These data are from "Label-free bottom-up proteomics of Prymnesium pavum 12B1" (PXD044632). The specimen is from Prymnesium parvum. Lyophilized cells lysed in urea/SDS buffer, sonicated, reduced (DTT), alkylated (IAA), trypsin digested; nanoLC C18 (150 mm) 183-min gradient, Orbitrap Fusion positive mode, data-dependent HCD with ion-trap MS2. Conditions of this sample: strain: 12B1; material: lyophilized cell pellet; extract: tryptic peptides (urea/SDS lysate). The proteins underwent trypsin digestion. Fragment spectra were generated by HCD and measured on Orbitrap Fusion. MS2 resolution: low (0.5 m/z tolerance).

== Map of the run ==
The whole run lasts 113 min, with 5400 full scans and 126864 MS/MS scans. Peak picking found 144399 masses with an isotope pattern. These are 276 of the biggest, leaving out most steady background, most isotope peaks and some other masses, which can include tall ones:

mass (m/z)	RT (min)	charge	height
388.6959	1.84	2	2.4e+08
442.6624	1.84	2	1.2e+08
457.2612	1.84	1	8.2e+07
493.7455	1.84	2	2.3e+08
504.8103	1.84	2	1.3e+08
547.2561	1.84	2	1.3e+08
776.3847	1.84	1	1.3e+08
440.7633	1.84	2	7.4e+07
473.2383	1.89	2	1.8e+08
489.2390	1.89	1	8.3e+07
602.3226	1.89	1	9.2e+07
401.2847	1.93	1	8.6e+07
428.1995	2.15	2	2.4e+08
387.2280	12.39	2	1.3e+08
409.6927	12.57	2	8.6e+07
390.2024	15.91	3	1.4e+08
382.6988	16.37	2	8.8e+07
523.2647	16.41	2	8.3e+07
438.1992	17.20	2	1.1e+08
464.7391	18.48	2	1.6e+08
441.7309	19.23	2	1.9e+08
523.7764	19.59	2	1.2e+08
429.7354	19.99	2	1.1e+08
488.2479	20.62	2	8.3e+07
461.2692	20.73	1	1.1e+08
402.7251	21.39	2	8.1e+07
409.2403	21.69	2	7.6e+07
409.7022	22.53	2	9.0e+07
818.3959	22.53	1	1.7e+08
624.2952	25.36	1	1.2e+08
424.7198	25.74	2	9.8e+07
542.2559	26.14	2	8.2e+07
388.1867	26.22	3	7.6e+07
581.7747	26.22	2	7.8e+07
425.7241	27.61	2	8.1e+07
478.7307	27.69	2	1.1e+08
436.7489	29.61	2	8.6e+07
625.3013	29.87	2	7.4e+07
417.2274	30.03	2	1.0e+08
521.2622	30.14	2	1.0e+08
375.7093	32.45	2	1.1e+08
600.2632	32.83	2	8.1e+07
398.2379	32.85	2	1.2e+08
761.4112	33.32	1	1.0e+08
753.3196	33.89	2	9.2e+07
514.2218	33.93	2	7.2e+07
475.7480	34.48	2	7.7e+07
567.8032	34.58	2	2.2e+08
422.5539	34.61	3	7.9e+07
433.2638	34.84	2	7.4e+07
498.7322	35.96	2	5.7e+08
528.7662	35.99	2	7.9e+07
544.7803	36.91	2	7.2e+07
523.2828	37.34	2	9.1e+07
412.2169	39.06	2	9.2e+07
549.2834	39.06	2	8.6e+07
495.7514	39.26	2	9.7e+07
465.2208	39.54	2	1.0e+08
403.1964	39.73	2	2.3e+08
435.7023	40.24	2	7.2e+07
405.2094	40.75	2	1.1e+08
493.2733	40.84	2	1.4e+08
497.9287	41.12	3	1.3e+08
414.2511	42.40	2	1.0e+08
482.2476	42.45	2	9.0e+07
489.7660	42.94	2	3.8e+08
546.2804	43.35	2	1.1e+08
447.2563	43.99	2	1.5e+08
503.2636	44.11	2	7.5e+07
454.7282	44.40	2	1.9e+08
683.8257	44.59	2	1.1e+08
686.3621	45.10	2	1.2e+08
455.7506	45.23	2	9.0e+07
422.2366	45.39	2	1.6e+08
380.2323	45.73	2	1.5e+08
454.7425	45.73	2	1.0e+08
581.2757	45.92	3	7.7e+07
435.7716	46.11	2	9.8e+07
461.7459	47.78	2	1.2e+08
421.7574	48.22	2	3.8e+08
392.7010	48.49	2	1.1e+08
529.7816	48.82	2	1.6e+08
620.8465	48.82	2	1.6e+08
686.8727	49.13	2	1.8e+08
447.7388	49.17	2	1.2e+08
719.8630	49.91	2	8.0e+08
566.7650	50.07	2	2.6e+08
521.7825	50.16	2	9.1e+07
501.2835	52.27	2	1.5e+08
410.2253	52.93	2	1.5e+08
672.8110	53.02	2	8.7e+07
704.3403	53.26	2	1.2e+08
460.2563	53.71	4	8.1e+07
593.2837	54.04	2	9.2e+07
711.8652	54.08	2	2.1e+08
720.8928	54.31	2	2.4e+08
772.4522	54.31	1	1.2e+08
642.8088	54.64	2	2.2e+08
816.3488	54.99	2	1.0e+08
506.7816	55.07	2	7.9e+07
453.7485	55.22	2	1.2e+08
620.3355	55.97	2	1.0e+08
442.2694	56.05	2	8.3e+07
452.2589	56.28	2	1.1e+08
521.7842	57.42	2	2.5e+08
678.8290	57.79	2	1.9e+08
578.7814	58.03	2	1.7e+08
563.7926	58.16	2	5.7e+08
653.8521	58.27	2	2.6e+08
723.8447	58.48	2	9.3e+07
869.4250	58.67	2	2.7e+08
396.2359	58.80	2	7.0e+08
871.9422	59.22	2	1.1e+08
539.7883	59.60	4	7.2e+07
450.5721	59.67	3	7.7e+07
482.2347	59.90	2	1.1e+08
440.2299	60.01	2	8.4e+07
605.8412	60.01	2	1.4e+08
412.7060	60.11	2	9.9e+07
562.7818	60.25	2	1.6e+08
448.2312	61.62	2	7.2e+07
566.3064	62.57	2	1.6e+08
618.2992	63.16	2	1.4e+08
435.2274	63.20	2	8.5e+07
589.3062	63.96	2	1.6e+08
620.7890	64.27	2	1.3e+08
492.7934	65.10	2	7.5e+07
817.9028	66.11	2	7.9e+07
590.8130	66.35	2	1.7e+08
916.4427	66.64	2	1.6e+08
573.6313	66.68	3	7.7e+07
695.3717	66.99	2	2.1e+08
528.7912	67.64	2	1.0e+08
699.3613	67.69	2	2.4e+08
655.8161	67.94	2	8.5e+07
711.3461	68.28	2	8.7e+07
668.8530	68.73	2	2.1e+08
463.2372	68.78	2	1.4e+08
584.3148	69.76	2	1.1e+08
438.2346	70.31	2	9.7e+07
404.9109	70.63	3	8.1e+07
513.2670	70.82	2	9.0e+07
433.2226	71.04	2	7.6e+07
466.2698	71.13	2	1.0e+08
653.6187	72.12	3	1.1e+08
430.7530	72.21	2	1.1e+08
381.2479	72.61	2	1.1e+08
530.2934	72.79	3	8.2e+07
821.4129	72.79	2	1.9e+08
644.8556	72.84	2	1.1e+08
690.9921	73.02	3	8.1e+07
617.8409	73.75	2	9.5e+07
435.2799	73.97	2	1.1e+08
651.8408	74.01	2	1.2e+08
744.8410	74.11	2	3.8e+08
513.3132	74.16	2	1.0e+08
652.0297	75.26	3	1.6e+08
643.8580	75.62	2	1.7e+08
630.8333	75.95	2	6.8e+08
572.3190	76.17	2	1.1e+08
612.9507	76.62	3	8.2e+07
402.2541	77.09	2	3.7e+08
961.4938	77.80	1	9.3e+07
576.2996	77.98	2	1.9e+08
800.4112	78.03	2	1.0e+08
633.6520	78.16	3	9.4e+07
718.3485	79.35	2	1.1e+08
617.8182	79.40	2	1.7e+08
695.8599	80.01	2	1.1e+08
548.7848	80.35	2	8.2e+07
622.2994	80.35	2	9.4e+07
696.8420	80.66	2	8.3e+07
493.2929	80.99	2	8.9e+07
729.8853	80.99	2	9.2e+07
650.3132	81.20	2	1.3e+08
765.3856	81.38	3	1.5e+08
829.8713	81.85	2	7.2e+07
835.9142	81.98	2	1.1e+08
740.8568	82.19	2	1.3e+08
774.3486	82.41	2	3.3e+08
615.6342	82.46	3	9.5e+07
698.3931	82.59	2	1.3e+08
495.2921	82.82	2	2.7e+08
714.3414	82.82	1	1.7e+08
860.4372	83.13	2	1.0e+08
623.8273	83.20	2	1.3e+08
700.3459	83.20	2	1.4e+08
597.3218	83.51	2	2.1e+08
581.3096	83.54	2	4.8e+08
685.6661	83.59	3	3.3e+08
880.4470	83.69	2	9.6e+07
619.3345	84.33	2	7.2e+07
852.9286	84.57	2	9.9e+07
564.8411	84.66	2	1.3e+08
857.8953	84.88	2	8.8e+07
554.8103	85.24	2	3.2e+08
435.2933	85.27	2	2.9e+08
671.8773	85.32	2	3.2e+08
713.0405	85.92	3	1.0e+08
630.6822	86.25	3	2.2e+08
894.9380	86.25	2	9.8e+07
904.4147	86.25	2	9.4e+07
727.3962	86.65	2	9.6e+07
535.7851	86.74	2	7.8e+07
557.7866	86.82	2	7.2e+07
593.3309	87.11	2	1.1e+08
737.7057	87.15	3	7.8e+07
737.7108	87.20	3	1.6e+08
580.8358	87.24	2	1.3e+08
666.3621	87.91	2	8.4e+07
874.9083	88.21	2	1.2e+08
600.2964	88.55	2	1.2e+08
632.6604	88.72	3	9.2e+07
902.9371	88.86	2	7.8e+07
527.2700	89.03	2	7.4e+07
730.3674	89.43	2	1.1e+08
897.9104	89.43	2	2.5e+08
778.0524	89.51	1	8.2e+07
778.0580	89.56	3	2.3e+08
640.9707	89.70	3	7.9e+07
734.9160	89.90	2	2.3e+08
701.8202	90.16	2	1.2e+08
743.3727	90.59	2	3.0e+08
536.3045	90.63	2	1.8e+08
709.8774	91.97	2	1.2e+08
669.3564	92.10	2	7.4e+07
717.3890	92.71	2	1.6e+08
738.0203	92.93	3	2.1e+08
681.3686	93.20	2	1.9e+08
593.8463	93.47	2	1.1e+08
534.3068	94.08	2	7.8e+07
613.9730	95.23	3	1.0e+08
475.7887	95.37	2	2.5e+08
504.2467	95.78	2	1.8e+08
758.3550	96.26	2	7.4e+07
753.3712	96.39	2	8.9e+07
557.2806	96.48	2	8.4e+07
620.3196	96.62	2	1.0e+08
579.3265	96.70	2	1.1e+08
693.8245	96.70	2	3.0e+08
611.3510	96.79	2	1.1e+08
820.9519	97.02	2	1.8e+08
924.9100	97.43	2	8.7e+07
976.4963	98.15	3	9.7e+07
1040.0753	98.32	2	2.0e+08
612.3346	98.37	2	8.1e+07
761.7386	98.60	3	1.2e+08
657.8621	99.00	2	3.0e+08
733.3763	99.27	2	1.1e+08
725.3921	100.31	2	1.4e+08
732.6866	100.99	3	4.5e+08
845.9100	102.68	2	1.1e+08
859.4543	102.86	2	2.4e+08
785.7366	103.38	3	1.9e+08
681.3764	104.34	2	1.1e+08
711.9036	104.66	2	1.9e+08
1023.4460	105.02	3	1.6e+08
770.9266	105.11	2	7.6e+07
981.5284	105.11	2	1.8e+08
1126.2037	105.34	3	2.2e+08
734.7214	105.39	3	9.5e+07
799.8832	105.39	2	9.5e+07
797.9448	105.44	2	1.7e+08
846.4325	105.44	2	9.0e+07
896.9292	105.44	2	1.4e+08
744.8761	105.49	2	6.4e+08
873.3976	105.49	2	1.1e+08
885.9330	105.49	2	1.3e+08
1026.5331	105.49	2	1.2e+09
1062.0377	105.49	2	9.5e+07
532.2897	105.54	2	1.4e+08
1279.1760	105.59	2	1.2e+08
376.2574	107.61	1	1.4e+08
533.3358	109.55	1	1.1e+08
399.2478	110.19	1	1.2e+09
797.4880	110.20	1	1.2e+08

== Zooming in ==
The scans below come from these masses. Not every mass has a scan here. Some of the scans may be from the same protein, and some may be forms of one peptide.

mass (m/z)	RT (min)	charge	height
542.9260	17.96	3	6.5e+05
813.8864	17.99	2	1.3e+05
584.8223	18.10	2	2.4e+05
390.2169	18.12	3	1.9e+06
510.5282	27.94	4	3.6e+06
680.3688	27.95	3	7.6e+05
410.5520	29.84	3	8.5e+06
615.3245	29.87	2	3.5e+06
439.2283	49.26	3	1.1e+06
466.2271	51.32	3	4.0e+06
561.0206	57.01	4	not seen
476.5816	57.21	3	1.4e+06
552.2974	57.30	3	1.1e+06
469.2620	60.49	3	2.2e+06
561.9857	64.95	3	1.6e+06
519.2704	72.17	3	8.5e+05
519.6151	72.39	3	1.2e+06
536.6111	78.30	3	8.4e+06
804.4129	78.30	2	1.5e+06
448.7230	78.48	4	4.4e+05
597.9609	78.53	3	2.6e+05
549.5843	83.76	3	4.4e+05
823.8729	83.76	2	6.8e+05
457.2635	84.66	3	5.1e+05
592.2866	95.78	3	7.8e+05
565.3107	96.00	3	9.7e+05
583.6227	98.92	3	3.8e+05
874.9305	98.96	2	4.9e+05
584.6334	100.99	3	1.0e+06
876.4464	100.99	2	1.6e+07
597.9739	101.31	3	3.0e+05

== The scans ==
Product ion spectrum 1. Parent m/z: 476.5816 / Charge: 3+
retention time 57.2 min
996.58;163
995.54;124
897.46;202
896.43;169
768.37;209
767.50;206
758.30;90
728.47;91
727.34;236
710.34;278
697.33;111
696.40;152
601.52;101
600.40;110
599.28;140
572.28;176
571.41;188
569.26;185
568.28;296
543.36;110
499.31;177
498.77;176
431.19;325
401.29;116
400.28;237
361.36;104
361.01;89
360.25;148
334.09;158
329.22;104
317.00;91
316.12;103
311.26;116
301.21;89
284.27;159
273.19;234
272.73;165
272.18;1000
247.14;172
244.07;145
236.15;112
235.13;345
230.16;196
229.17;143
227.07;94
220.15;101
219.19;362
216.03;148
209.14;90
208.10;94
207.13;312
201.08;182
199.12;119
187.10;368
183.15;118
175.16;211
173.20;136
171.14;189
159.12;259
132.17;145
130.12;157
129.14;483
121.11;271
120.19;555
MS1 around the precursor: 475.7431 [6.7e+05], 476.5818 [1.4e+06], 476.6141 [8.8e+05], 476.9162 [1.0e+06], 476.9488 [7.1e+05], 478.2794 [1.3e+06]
Candidate sequences:
- VSFVVEAQHAANR, very strong
Annotated peaks:
m/z 120.19: imm F
m/z 159.12: a2
m/z 175.16: y1
m/z 187.10: b2
m/z 272.18: y2-17
m/z 316.12: b3-18
m/z 334.09: b3
m/z 360.25: y3
m/z 431.19: y4
m/z 499.31: b9^2
m/z 568.28: y5
m/z 696.40: y6
m/z 767.50: y7
m/z 896.43: y8
m/z 995.54: y9

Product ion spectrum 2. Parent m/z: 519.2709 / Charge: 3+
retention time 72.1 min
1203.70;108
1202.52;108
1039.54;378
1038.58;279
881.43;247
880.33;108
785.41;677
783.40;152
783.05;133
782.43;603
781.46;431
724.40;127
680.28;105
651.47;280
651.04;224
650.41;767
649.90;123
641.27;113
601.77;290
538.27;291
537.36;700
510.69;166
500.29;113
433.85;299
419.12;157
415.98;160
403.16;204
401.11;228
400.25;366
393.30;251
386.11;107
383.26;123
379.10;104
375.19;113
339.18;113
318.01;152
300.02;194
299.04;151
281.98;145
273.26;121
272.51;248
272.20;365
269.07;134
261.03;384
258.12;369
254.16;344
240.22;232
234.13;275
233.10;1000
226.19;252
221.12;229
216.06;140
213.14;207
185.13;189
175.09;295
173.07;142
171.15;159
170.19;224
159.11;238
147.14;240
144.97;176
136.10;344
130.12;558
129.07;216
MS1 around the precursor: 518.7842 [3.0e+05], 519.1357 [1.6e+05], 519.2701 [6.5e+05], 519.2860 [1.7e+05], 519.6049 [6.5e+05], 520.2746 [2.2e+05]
Candidate sequences:
- SGLPYGTVMLHQPR, very strong
Annotated peaks:
m/z 136.10: imm Y
m/z 144.97: b2
m/z 175.09: y1
m/z 240.22: b3-18
m/z 254.16: y2-18
m/z 258.12: b3
m/z 272.20: y2
m/z 383.26: y3-17
m/z 400.25: y3
m/z 433.85: y11^3
m/z 500.29: b5-18
m/z 537.36: y4
m/z 538.27: y4 iso1
m/z 649.90: y11^2
m/z 650.41: y5
m/z 781.46: y6
m/z 1038.58: y9

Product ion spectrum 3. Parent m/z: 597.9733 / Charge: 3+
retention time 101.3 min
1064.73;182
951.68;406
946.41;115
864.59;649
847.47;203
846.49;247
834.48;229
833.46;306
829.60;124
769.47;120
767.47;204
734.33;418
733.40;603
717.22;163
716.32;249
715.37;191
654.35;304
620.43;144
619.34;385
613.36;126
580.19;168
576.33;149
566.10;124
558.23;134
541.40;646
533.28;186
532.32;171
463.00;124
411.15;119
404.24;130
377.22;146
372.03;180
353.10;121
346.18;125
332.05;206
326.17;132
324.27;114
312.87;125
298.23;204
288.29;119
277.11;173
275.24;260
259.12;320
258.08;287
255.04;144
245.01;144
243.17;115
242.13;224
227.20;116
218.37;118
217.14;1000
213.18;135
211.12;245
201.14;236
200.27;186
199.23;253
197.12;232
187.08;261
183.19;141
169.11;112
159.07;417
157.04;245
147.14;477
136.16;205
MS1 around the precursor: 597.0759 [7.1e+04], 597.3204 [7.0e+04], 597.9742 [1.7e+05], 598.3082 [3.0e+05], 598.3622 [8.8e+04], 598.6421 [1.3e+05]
Candidate sequences:
- SVEM(ox)LEQLLNSGSIQK, very strong
Annotated peaks:
m/z 147.14: y1
m/z 159.07: a2
m/z 169.11: b2-18
m/z 187.08: b2
m/z 275.24: y2
m/z 532.32: y5
m/z 576.33: b5
m/z 619.34: y6
m/z 620.43: y6 iso1
m/z 715.37: y7-18
m/z 733.40: y7
m/z 833.46: b7
m/z 846.49: y8
m/z 946.41: b8

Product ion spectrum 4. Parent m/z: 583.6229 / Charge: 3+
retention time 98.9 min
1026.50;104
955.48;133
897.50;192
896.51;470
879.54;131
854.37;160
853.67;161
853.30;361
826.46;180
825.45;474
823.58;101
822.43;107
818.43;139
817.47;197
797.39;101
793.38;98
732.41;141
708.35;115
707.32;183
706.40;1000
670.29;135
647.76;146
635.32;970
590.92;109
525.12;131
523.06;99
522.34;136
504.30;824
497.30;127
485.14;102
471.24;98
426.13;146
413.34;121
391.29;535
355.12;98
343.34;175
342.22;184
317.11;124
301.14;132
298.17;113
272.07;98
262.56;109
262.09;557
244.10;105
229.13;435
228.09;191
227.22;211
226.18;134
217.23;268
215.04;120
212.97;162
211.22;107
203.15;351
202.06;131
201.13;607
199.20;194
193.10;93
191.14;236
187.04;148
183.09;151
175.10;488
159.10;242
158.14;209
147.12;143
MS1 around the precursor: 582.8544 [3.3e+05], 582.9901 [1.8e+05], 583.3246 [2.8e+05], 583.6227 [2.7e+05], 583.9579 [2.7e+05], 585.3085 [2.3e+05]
Candidate sequences:
- VPLSQANDAFAMIESR, very strong
Annotated peaks:
m/z 158.14: y1-17
m/z 175.10: y1
m/z 262.09: y2
m/z 391.29: y3
m/z 413.34: b8^2
m/z 497.30: a5
m/z 504.30: y4
m/z 522.34: b10^2
m/z 635.32: y5
m/z 706.40: y6
m/z 707.32: y6 iso1
m/z 825.45: b8 or y15^2
m/z 853.30: y7
m/z 896.51: b9
m/z 897.50: b9 iso1

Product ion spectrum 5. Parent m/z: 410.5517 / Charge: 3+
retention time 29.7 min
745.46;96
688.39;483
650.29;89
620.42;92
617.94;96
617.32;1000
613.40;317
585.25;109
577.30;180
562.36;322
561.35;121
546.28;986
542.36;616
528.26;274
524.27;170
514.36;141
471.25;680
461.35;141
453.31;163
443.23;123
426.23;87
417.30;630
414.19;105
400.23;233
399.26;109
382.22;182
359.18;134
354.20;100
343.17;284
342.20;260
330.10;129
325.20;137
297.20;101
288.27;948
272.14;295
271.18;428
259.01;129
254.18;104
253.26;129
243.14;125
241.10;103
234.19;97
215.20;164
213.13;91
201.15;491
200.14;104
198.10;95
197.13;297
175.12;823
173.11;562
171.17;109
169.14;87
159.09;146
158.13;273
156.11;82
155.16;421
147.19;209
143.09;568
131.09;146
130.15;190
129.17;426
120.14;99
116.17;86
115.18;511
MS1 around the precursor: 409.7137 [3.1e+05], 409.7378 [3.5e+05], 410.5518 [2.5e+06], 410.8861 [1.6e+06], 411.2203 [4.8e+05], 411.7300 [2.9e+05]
Candidate sequences:
- KAAEAAAAEELR, very strong
Annotated peaks:
m/z 158.13: y1-17
m/z 175.12: y1
m/z 200.14: b2
m/z 243.14: a3
m/z 271.18: b3
m/z 288.27: y2
m/z 343.17: b8^2
m/z 382.22: b4-18
m/z 399.26: y3-18
m/z 400.23: b4
m/z 417.30: y3
m/z 443.23: a5
m/z 471.25: b5
m/z 524.27: b6-18
m/z 528.26: b11^2 or y4-18
m/z 542.36: b6
m/z 546.28: y4
m/z 613.40: b7
m/z 617.32: y5
m/z 688.39: y6

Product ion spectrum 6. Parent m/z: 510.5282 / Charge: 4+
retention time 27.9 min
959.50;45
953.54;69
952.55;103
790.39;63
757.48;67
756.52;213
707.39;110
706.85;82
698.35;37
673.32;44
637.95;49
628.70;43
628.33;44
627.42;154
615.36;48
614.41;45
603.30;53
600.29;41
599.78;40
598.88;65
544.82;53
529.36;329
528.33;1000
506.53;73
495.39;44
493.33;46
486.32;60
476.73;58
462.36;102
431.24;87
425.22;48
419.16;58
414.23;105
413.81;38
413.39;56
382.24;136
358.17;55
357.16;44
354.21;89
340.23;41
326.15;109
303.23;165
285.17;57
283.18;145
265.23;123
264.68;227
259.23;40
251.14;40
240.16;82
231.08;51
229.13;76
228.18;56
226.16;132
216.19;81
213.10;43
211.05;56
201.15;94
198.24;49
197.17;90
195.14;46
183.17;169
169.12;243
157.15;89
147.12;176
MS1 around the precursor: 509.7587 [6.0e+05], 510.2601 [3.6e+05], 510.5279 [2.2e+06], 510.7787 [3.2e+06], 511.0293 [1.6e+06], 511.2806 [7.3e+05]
Candidate sequences:
- KVEEKEESKPVEVPQGVK, very strong
Annotated peaks:
m/z 147.12: y1
m/z 216.19: y4^2
m/z 229.13: y2-17
m/z 264.68: y5^2
m/z 285.17: y3-18
m/z 303.23: y3
m/z 340.23: b3-17
m/z 357.16: b3
m/z 414.23: y4-17
m/z 431.24: y4
m/z 476.73: y9^2
m/z 486.32: b4
m/z 528.33: y5
m/z 529.36: y5 iso1
m/z 614.41: b5
m/z 627.42: y6
m/z 628.33: y6 iso1
m/z 706.85: b12^2
m/z 756.52: y7 or b13^2
m/z 952.55: y9
m/z 953.54: y9 iso1
m/z 959.50: b8

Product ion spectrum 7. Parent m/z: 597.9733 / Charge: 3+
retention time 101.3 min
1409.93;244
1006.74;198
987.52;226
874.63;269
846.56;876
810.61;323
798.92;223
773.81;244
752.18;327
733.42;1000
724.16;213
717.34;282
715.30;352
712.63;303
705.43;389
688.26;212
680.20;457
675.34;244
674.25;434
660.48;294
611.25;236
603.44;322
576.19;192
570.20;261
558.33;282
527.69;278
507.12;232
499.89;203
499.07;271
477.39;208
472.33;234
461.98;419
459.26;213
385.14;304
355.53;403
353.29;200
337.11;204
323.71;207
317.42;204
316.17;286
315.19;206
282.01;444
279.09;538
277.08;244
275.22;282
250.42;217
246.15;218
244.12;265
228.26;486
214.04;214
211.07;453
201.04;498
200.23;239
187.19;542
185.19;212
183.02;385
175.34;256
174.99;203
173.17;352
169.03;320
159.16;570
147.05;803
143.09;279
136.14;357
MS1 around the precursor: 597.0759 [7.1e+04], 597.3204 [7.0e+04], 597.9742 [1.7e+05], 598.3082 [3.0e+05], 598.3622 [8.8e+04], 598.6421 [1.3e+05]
The same precursor as scan 3 and at about the same time. The peaks in common include that scan's b2, b5, y1, y2, y7 and y8.
Candidate sequences:
- SVEM(ox)LEQLLNSGSIQK, very strong
Annotated peaks:
m/z 147.05: y1
m/z 159.16: a2
m/z 187.19: b2
m/z 275.22: y2
m/z 316.17: b3
m/z 353.29: b6^2
m/z 558.33: b5-18
m/z 576.19: b5
m/z 705.43: b6
m/z 733.42: y7
m/z 846.56: y8

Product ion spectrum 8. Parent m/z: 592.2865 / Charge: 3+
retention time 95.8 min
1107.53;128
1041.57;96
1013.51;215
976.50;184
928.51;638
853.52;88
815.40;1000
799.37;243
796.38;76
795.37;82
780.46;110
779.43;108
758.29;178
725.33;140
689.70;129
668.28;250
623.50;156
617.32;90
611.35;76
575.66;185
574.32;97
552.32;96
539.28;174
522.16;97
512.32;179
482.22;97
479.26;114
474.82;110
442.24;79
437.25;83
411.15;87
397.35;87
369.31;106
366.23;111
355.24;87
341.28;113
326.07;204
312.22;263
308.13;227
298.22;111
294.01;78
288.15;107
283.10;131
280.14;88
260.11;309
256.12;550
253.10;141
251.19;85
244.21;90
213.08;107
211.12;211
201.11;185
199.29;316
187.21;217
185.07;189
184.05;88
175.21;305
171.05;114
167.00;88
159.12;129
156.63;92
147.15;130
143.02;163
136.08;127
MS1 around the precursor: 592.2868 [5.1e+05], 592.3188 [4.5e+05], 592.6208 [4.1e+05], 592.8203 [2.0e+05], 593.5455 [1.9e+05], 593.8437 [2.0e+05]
Candidate sequences:
- (pyro)-QTLADIHDVMEQVHR, very strong
Annotated peaks:
m/z 156.63: y2^2
m/z 175.21: y1
m/z 185.07: a2
m/z 199.29: b4^2
m/z 213.08: b2
m/z 298.22: a3
m/z 312.22: y2
m/z 397.35: b4
m/z 411.15: y3
m/z 512.32: b5
m/z 539.28: y4
m/z 668.28: y5
m/z 725.33: y12^2
m/z 799.37: y6
m/z 976.50: b9
m/z 1013.51: y8
m/z 1107.53: b10

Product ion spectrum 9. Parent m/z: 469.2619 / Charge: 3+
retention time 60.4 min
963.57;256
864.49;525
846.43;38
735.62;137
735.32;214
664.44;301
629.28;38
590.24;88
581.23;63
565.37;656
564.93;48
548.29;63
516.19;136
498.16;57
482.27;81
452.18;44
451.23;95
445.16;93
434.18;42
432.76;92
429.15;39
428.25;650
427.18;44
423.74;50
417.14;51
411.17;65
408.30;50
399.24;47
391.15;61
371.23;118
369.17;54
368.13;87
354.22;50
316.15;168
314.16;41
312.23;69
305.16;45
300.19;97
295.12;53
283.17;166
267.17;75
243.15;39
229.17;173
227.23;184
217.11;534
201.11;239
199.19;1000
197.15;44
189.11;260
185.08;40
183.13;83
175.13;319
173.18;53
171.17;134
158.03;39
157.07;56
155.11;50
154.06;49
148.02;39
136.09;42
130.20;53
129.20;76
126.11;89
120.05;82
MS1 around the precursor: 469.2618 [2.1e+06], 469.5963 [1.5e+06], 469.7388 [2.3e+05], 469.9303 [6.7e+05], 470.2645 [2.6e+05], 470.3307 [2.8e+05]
Candidate sequences:
- LLSEVEAVHGPVR, very strong
Annotated peaks:
m/z 175.13: y1
m/z 199.19: a2
m/z 227.23: b2
m/z 283.17: y5^2 or y8-18^3
m/z 314.16: b3
m/z 354.22: y3-17
m/z 368.13: y7^2
m/z 371.23: y3
m/z 428.25: y4
m/z 429.15: y4 iso1
m/z 432.76: y8^2
m/z 482.27: y9^2
m/z 548.29: y5-17
m/z 565.37: y5
m/z 590.24: y11^2
m/z 664.44: y6
m/z 735.32: y7
m/z 846.43: y8-18
m/z 864.49: y8
m/z 963.57: y9

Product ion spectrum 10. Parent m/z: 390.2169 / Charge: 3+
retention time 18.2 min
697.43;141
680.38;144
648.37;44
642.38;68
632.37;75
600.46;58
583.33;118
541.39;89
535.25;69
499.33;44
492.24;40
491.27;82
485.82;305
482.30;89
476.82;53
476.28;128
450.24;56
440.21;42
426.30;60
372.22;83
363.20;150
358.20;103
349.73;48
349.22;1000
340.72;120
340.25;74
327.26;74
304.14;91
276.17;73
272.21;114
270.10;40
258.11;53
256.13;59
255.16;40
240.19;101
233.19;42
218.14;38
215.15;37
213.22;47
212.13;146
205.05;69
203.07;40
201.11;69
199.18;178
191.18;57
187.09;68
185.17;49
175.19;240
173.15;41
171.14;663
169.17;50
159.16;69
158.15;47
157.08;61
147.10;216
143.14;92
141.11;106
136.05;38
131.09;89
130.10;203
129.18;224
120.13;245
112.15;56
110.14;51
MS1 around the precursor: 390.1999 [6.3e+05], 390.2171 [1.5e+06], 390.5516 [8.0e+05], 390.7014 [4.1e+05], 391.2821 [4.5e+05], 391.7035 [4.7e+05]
Candidate sequences:
- VVASDPTARPR, very strong
Annotated peaks:
m/z 171.14: a2
m/z 175.19: y1
m/z 199.18: b2
m/z 270.10: b3
m/z 272.21: y2
m/z 349.22: y6^2
m/z 450.24: y8^2
m/z 482.30: y4-17
m/z 485.82: y9^2
m/z 499.33: y4
m/z 600.46: y5
m/z 697.43: y6

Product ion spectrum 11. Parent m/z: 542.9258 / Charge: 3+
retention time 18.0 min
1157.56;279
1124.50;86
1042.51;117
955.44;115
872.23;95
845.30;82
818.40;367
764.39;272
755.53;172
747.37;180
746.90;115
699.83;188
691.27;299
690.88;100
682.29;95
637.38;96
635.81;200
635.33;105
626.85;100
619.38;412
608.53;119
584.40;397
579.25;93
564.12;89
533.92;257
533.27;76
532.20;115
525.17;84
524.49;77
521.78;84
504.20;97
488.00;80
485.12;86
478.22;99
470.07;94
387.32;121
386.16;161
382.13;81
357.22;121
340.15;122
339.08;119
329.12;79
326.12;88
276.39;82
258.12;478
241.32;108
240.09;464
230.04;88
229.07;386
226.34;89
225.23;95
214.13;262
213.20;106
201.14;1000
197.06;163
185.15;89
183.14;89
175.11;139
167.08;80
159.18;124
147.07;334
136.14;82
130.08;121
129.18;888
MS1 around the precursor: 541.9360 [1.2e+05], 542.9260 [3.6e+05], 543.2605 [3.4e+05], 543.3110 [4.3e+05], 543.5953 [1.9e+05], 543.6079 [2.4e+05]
Candidate sequences:
- VEQLDSHAQSQQEK, very strong
Annotated peaks:
m/z 129.18: y1-18
m/z 147.07: y1
m/z 201.14: a2
m/z 229.07: b2
m/z 258.12: y2-18
m/z 329.12: a3
m/z 339.08: b3-18
m/z 340.15: b3-17
m/z 357.22: b3
m/z 386.16: y3-18
m/z 478.22: y8^2
m/z 521.78: y9^2
m/z 532.20: y4
m/z 579.25: y10^2
m/z 619.38: y5
m/z 626.85: y11-18^2
m/z 635.81: y11^2
m/z 690.88: y12-18^2
m/z 699.83: y12^2
m/z 747.37: y6
m/z 755.53: y13-18^2
m/z 764.39: y13^2
m/z 818.40: y7
m/z 955.44: y8
m/z 1042.51: y9
m/z 1157.56: y10

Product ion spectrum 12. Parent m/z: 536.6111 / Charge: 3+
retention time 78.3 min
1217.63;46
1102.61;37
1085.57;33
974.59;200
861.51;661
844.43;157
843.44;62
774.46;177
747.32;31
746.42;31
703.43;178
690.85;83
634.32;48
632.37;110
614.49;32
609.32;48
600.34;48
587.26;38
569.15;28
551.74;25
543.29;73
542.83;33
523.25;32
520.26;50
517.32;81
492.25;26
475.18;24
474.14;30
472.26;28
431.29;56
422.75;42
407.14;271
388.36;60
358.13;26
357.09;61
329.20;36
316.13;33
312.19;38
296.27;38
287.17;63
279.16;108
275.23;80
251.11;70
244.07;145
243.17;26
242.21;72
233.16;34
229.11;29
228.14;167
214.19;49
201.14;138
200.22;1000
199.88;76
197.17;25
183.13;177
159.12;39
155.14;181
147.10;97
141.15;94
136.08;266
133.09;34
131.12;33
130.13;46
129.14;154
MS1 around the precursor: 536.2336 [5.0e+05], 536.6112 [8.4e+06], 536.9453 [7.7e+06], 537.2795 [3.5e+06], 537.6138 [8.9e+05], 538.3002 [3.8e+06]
Candidate sequences:
- NIYDQISAADELKK, very strong
Annotated peaks:
m/z 129.14: y1-18
m/z 136.08: imm Y
m/z 147.10: y1
m/z 200.22: a2
m/z 228.14: b2
m/z 275.23: y2
m/z 388.36: y3
m/z 431.29: y8^2
m/z 517.32: y4
m/z 542.83: y10-18^2
m/z 551.74: y10^2
m/z 600.34: y11-18^2
m/z 609.32: y11^2
m/z 632.37: y5
m/z 634.32: b5
m/z 690.85: y12^2
m/z 703.43: y6
m/z 774.46: y7
m/z 843.44: y8-18
m/z 844.43: y8-17
m/z 861.51: y8
m/z 974.59: y9
m/z 1085.57: y10-17
m/z 1102.61: y10
m/z 1217.63: y11

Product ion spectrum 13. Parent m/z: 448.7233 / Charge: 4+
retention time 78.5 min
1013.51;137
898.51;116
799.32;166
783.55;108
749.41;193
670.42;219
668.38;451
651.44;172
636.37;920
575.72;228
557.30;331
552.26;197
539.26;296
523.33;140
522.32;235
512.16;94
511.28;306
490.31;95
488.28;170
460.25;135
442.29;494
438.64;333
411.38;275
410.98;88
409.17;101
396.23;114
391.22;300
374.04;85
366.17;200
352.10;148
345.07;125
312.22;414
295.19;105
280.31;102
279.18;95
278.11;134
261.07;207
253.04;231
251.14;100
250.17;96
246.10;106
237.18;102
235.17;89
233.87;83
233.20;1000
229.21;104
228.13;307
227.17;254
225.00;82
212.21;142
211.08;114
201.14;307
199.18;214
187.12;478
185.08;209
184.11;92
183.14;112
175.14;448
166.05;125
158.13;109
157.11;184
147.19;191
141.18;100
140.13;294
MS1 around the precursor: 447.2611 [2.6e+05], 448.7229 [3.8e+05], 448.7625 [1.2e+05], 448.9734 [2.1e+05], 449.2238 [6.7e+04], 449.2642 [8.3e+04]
Against scan 8, this peptide measures about 17.03 Da heavier. The peaks in common include scan 8's y1, y2, y3, y4, y5, y6 and y8.
Candidate sequences:
- QTLADIHDVMEQVHR, very strong
Annotated peaks:
m/z 175.14: y1
m/z 295.19: y2-17
m/z 312.22: y2
m/z 396.23: b4-18
m/z 411.38: y3
m/z 488.28: b9-18^2
m/z 511.28: b5-18
m/z 512.16: b5-18 iso1
m/z 522.32: y4-17
m/z 539.26: y4
m/z 575.72: y9^2
m/z 668.38: y5
m/z 799.32: y6
m/z 898.51: y7
m/z 1013.51: y8

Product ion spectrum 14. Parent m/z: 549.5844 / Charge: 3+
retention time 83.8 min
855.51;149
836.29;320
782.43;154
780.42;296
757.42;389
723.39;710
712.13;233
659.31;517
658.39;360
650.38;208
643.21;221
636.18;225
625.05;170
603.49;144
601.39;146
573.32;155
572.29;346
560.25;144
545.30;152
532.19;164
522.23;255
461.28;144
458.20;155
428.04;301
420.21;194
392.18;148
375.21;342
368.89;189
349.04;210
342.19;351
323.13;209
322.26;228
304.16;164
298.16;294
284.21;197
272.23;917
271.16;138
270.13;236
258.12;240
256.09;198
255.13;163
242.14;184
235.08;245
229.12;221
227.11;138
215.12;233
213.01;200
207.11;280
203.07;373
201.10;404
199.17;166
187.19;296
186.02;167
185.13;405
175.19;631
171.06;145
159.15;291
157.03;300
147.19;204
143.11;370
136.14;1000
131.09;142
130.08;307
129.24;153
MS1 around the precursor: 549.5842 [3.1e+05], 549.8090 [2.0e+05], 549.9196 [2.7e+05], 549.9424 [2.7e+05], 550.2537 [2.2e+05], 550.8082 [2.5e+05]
Candidate sequences:
- YANAYEVLSNAEM(ox)R, very strong
Annotated peaks:
m/z 136.14: imm Y
m/z 157.03: y1-18
m/z 175.19: y1
m/z 207.11: a2
m/z 235.08: b2
m/z 304.16: y2-18
m/z 322.26: y2
m/z 349.04: b3
m/z 420.21: b4
m/z 522.23: y4
m/z 636.18: y5
m/z 712.13: b6
m/z 723.39: y6
m/z 836.29: y7

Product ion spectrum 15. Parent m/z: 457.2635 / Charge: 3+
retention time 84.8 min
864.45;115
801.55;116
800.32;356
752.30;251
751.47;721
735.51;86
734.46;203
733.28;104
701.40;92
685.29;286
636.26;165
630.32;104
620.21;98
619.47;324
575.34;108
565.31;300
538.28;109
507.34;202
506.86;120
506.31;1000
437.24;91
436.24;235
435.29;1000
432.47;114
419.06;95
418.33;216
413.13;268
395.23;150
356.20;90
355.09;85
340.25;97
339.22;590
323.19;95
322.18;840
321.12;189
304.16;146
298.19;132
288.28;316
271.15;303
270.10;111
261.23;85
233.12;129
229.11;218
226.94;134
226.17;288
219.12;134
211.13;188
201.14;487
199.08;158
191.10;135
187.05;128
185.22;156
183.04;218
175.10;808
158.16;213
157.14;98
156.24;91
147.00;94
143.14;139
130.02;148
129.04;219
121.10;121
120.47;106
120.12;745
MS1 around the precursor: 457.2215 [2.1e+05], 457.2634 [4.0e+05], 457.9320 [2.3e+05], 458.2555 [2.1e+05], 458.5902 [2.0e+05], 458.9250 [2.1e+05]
Candidate sequences:
- KPLPEADLAFLR, very strong
Annotated peaks:
m/z 120.12: imm F
m/z 157.14: y1-18
m/z 175.10: y1
m/z 226.17: b2
m/z 271.15: y2-17
m/z 288.28: y2
m/z 322.18: b3-17
m/z 339.22: b3
m/z 418.33: b4-18 or y3-17
m/z 435.29: y3
m/z 506.31: y4
m/z 565.31: b5
m/z 619.47: y5
m/z 734.46: y6
m/z 735.51: y6 iso1
m/z 751.47: b7
m/z 752.30: b7 iso1
m/z 864.45: b8

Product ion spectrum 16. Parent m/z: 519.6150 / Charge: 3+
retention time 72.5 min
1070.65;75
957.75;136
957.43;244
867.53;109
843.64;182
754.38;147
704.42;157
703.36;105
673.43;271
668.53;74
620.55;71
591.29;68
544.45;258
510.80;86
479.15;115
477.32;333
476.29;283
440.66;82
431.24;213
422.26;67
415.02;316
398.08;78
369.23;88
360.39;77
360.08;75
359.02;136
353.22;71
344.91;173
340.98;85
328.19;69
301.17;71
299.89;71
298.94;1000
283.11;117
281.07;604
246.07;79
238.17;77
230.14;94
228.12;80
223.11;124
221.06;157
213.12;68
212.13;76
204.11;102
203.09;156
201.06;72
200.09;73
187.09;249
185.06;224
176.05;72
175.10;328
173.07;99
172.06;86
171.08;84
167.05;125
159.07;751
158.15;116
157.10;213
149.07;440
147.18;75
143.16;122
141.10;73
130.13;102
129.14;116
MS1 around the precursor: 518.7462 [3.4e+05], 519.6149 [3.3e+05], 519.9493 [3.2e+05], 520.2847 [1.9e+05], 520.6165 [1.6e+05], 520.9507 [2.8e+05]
Candidate sequences:
- DAQTAINGLELAGKR, very strong
Annotated peaks:
m/z 157.10: y1-18
m/z 159.07: a2
m/z 175.10: y1
m/z 187.09: b2
m/z 360.39: y3
m/z 398.08: b4-18
m/z 415.02: y12^3
m/z 422.26: y8^2
m/z 431.24: y4
m/z 479.15: y9^2
m/z 544.45: y5
m/z 673.43: y6
m/z 843.64: y8
m/z 957.43: y9
m/z 1070.65: y10

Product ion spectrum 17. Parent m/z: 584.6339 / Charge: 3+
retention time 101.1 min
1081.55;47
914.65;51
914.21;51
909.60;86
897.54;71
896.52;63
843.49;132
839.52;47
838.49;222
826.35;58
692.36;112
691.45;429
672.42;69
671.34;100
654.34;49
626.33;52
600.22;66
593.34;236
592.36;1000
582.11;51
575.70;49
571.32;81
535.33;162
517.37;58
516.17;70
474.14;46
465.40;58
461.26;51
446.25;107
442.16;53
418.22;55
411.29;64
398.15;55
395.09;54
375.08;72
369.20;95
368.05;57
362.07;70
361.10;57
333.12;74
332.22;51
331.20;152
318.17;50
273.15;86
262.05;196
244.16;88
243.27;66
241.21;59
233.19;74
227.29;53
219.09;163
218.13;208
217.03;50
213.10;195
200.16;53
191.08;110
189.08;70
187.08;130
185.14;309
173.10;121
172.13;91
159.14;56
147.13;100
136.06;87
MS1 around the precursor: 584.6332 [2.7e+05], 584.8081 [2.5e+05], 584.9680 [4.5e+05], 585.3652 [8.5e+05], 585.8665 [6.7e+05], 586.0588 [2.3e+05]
Candidate sequences:
- LVDTNGAGDAFVGGFLAK, very strong
Annotated peaks:
m/z 147.13: y1
m/z 185.14: a2
m/z 200.16: y2-18
m/z 213.10: b2
m/z 218.13: y2
m/z 331.20: y3
m/z 411.29: b4-18
m/z 461.26: y4-17
m/z 535.33: y5
m/z 592.36: y6
m/z 593.34: y6 iso1
m/z 654.34: b7-17
m/z 671.34: b7
m/z 691.45: y7
m/z 692.36: y7 iso1
m/z 826.35: b9-17
m/z 838.49: y8
m/z 839.52: y8 iso1
m/z 843.49: b9
m/z 909.60: y9
m/z 1081.55: y11

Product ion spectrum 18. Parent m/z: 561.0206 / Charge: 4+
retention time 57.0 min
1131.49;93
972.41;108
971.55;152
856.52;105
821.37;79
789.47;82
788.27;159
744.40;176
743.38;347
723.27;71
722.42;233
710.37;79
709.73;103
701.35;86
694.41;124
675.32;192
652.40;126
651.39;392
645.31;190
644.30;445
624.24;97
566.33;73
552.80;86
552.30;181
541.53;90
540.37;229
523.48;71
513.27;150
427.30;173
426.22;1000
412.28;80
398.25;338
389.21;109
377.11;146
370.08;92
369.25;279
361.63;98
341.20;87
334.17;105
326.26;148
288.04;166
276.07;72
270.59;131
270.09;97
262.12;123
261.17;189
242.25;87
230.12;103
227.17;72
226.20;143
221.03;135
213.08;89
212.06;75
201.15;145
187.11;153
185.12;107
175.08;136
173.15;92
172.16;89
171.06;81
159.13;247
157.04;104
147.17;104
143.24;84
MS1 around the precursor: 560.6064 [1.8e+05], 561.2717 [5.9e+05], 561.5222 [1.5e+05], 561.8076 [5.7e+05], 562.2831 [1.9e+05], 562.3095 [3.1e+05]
Candidate sequences:
- RIVGPQATGETC(cam)DIVMDHGGK, very strong
Annotated peaks:
m/z 147.17: y1
m/z 185.12: b3^2
m/z 187.11: y2-17
m/z 242.25: a2
m/z 261.17: y3
m/z 270.09: b2
m/z 326.26: b6^2
m/z 341.20: a3
m/z 369.25: b3
m/z 370.08: b3 iso1
m/z 398.25: y4
m/z 412.28: b8^2
m/z 426.22: b4
m/z 427.30: b4 iso1
m/z 513.27: y5
m/z 523.48: b5
m/z 566.33: y10^2
m/z 644.30: y6
m/z 645.31: y6 iso1
m/z 651.39: b6
m/z 652.40: b6 iso1
m/z 694.41: a7
m/z 709.73: y13^2
m/z 722.42: b7
m/z 723.27: b7 iso1
m/z 743.38: y7
m/z 744.40: y7 iso1
m/z 856.52: y8
m/z 971.55: y9
m/z 972.41: y9 iso1
m/z 1131.49: y10

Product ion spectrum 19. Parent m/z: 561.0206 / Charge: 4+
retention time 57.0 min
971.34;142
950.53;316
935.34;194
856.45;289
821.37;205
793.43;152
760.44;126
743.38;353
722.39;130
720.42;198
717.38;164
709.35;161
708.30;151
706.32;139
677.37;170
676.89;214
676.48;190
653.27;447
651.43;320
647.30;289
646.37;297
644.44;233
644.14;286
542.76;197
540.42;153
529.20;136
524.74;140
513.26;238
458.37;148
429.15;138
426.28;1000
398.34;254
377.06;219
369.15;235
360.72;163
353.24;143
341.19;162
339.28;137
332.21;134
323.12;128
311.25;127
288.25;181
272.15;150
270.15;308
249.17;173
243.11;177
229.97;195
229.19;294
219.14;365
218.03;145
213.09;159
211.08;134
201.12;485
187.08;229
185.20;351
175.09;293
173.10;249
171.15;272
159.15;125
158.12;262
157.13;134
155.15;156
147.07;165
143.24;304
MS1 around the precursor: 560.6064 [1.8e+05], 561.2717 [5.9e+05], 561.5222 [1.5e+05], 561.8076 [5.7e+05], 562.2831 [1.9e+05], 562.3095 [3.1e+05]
The same precursor as scan 18 and at about the same time. The peaks in common include scan 18's b6, b7, y1, y5, y6, y7, y8 and y9.
Candidate sequences:
- RIVGPQATGETC(cam)DIVMDHGGK, very strong
Annotated peaks:
m/z 147.07: y1
m/z 185.20: b3^2
m/z 187.08: y2-17
m/z 243.11: y3-18
m/z 270.15: b2
m/z 341.19: a3
m/z 398.34: y4 or a4
m/z 426.28: b4
m/z 513.26: y5
m/z 644.44: y6
m/z 651.43: b6
m/z 722.39: b7
m/z 743.38: y7
m/z 760.44: y14^2
m/z 856.45: y8
m/z 971.34: y9

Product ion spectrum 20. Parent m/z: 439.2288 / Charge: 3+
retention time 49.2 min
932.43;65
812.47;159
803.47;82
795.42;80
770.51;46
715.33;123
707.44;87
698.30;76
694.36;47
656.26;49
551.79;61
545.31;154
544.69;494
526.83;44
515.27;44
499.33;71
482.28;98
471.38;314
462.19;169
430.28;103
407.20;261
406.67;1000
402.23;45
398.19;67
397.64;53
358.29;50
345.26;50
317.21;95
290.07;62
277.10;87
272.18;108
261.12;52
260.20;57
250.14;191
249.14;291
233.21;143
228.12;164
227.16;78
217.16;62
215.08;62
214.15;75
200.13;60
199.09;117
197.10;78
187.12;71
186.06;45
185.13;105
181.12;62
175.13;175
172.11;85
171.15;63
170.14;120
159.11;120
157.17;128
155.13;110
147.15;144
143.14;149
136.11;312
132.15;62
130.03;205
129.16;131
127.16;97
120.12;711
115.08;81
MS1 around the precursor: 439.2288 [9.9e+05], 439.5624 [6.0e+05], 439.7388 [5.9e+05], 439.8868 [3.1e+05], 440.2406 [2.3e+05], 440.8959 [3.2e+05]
Candidate sequences:
- GGLFEPSEARPR, very strong
Annotated peaks:
m/z 115.08: b2
m/z 120.12: imm F
m/z 157.17: y1-18
m/z 175.13: y1
m/z 228.12: b3
m/z 272.18: y2
m/z 358.29: y6^2
m/z 406.67: y7^2
m/z 471.38: y8^2
m/z 482.28: y4-17
m/z 499.33: y4
m/z 544.69: y9^2
m/z 715.33: y6
m/z 795.42: y7-17
m/z 812.47: y7

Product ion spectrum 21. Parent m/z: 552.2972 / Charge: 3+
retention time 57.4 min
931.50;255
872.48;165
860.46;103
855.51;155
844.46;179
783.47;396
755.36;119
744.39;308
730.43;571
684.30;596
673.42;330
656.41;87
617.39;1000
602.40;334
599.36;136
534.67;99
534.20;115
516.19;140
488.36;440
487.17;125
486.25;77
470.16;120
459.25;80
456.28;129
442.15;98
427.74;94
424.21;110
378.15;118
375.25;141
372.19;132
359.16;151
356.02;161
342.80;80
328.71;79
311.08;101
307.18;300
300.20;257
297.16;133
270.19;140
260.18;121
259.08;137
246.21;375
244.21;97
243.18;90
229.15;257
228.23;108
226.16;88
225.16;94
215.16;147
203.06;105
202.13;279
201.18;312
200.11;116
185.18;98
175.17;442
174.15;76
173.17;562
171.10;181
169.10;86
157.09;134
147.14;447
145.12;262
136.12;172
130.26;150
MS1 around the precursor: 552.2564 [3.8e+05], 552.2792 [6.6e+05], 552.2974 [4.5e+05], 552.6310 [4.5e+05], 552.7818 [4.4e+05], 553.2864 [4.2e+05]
Candidate sequences:
- TEREPAVQAANLSLR, very strong
Annotated peaks:
m/z 157.09: y1-18
m/z 175.17: y1
m/z 270.19: y2-18
m/z 307.18: b5^2
m/z 342.80: b6^2
m/z 359.16: a3
m/z 375.25: y3
m/z 456.28: b8^2
m/z 486.25: y9^2
m/z 488.36: y4
m/z 516.19: b4
m/z 602.40: y5
m/z 656.41: y6-17 or a6
m/z 673.42: y6
m/z 684.30: b6 or b13^2
m/z 744.39: y7
m/z 783.47: b7
m/z 855.51: y8-17
m/z 872.48: y8

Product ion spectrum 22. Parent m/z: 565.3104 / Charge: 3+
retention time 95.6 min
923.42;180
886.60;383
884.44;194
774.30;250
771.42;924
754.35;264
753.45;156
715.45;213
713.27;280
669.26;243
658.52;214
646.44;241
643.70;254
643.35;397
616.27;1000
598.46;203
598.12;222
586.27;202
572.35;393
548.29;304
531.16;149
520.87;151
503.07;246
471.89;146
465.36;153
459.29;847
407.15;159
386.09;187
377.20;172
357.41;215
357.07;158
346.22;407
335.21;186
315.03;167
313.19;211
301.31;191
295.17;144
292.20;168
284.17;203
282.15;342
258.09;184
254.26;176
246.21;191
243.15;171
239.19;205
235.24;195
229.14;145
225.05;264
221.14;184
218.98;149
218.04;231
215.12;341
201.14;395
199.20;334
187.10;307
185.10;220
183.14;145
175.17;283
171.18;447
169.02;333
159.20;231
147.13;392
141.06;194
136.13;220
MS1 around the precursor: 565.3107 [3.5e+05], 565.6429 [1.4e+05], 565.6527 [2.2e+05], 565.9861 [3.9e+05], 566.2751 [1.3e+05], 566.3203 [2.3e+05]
Candidate sequences:
- THFETPPIQALLGAAK, very strong
Annotated peaks:
m/z 147.13: y1
m/z 201.14: y2-17
m/z 218.04: y2
m/z 221.14: b2-18
m/z 239.19: b2
m/z 258.09: b4^2
m/z 346.22: y4
m/z 357.41: b6^2
m/z 386.09: b3 or y8^2
m/z 459.29: y5
m/z 572.35: y6
m/z 616.27: b5
m/z 643.35: y7
m/z 713.27: b6
m/z 771.42: y8
m/z 923.42: b8

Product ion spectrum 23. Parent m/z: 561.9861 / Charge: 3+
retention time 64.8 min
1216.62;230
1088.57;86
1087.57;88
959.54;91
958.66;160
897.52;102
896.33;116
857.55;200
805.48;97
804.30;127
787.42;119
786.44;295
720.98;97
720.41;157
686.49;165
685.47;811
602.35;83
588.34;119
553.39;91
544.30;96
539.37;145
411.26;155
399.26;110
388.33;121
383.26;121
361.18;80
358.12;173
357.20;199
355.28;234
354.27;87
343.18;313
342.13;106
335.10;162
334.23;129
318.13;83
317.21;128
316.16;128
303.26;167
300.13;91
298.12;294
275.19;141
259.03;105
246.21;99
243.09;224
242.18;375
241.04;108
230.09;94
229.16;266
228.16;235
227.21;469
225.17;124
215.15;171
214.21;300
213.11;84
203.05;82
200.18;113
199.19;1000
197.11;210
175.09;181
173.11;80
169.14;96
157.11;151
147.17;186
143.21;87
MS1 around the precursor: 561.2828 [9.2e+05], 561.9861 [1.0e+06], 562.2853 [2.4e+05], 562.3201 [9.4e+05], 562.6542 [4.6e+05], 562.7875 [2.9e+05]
Candidate sequences:
- ILQIEETATPAEIKK, very strong
Annotated peaks:
m/z 147.17: y1
m/z 199.19: a2
m/z 227.21: b2
m/z 275.19: y2
m/z 343.18: y6^2
m/z 355.28: b3
m/z 388.33: y3
m/z 544.30: y10^2
m/z 588.34: y5
m/z 685.47: y6
m/z 686.49: y6 iso1
m/z 857.55: y8
m/z 958.66: y9
m/z 959.54: y9 iso1
m/z 1087.57: y10
m/z 1216.62: y11

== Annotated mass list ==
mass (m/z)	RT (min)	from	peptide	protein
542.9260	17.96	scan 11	VEQLDSHAQSQQEK	Uncharacterized protein (A0AB34JIE5)
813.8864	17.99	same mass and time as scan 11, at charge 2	VEQLDSHAQSQQEK	Uncharacterized protein (A0AB34JIE5)
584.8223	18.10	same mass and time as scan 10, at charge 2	VVASDPTARPR	CRAL-TRIO domain-containing protein (A0AB34JK87)
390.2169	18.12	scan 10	VVASDPTARPR	CRAL-TRIO domain-containing protein (A0AB34JK87)
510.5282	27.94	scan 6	KVEEKEESKPVEVPQGVK	Centrosomal protein of 162 kDa (A0AB34JYA7)
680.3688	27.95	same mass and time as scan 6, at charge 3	KVEEKEESKPVEVPQGVK	Centrosomal protein of 162 kDa (A0AB34JYA7)
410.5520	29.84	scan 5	KAAEAAAAEELR	Centrosomal protein of 162 kDa (A0AB34JYA7)
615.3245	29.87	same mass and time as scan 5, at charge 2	KAAEAAAAEELR	Centrosomal protein of 162 kDa (A0AB34JYA7)
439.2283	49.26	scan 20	GGLFEPSEARPR	CRAL-TRIO domain-containing protein (A0AB34JK87)
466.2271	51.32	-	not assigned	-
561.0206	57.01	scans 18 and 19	RIVGPQATGETC(cam)DIVMDHGGK	ferredoxin--NADP(+) reductase (A0AB34JQG2)
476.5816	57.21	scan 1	VSFVVEAQHAANR	Uncharacterized protein (A0AB34IIR4)
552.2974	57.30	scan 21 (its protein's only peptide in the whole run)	TEREPAVQAANLSLR	14 kDa phosphohistidine phosphatase (A0AB34IEP7) (rests on one peptide)
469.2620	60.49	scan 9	LLSEVEAVHGPVR	DUF4336 domain-containing protein (A0AB34JFI4)
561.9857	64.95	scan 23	ILQIEETATPAEIKK	J domain-containing protein (A0AB34JP33)
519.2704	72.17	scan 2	SGLPYGTVMLHQPR	ATP-dependent Clp protease proteolytic subunit (A0AB34JR81)
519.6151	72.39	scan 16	DAQTAINGLELAGKR	RRM domain-containing protein (A0AB34JER4)
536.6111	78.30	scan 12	NIYDQISAADELKK	Centrosomal protein of 162 kDa (A0AB34JYA7)
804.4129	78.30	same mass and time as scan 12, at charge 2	NIYDQISAADELKK	Centrosomal protein of 162 kDa (A0AB34JYA7)
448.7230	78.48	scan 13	QTLADIHDVMEQVHR	Uncharacterized protein (A0AB34J0P6)
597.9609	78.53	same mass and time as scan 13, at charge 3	QTLADIHDVMEQVHR	Uncharacterized protein (A0AB34J0P6)
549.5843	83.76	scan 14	YANAYEVLSNAEM(ox)R	J domain-containing protein (A0AB34IDJ8)
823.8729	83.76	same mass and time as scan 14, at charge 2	YANAYEVLSNAEM(ox)R	J domain-containing protein (A0AB34IDJ8)
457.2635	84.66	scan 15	KPLPEADLAFLR	DUF4336 domain-containing protein (A0AB34JFI4)
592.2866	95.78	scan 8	(pyro)-QTLADIHDVMEQVHR	Uncharacterized protein (A0AB34J0P6)
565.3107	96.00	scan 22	THFETPPIQALLGAAK	Adenosine kinase (A0AB34JEE0)
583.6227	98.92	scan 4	VPLSQANDAFAMIESR	Enoyl reductase (ER) domain-containing protein (A0AB34K8X8)
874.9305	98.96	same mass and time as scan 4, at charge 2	VPLSQANDAFAMIESR	Enoyl reductase (ER) domain-containing protein (A0AB34K8X8)
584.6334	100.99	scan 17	LVDTNGAGDAFVGGFLAK	Adenosine kinase (A0AB34JEE0)
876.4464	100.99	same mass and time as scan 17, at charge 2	LVDTNGAGDAFVGGFLAK	Adenosine kinase (A0AB34JEE0)
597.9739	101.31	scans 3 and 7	SVEM(ox)LEQLLNSGSIQK	Formin-like protein (A0AB34K8I5)

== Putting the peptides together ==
- Scans 5, 6 and 12: 3 peptides of Centrosomal protein of 162 kDa (AB1Y20_020749, A0AB34JYA7). These scans cover residues 103-116, 333-350 and 475-486 of its 799 residues.
- Scans 9 and 15: 2 peptides of DUF4336 domain-containing protein (AB1Y20_022157, A0AB34JFI4). These scans cover residues 148-160 and 447-458 of its 477 residues.
- Scans 10 and 20: 2 peptides of CRAL-TRIO domain-containing protein (AB1Y20_021017, A0AB34JK87). These scans cover residues 129-140 and 277-287 of its 429 residues.
- Scans 17 and 22: 2 peptides of Adenosine kinase (AB1Y20_022807, A0AB34JEE0). These scans cover residues 146-161 and 289-306 of its 342 residues.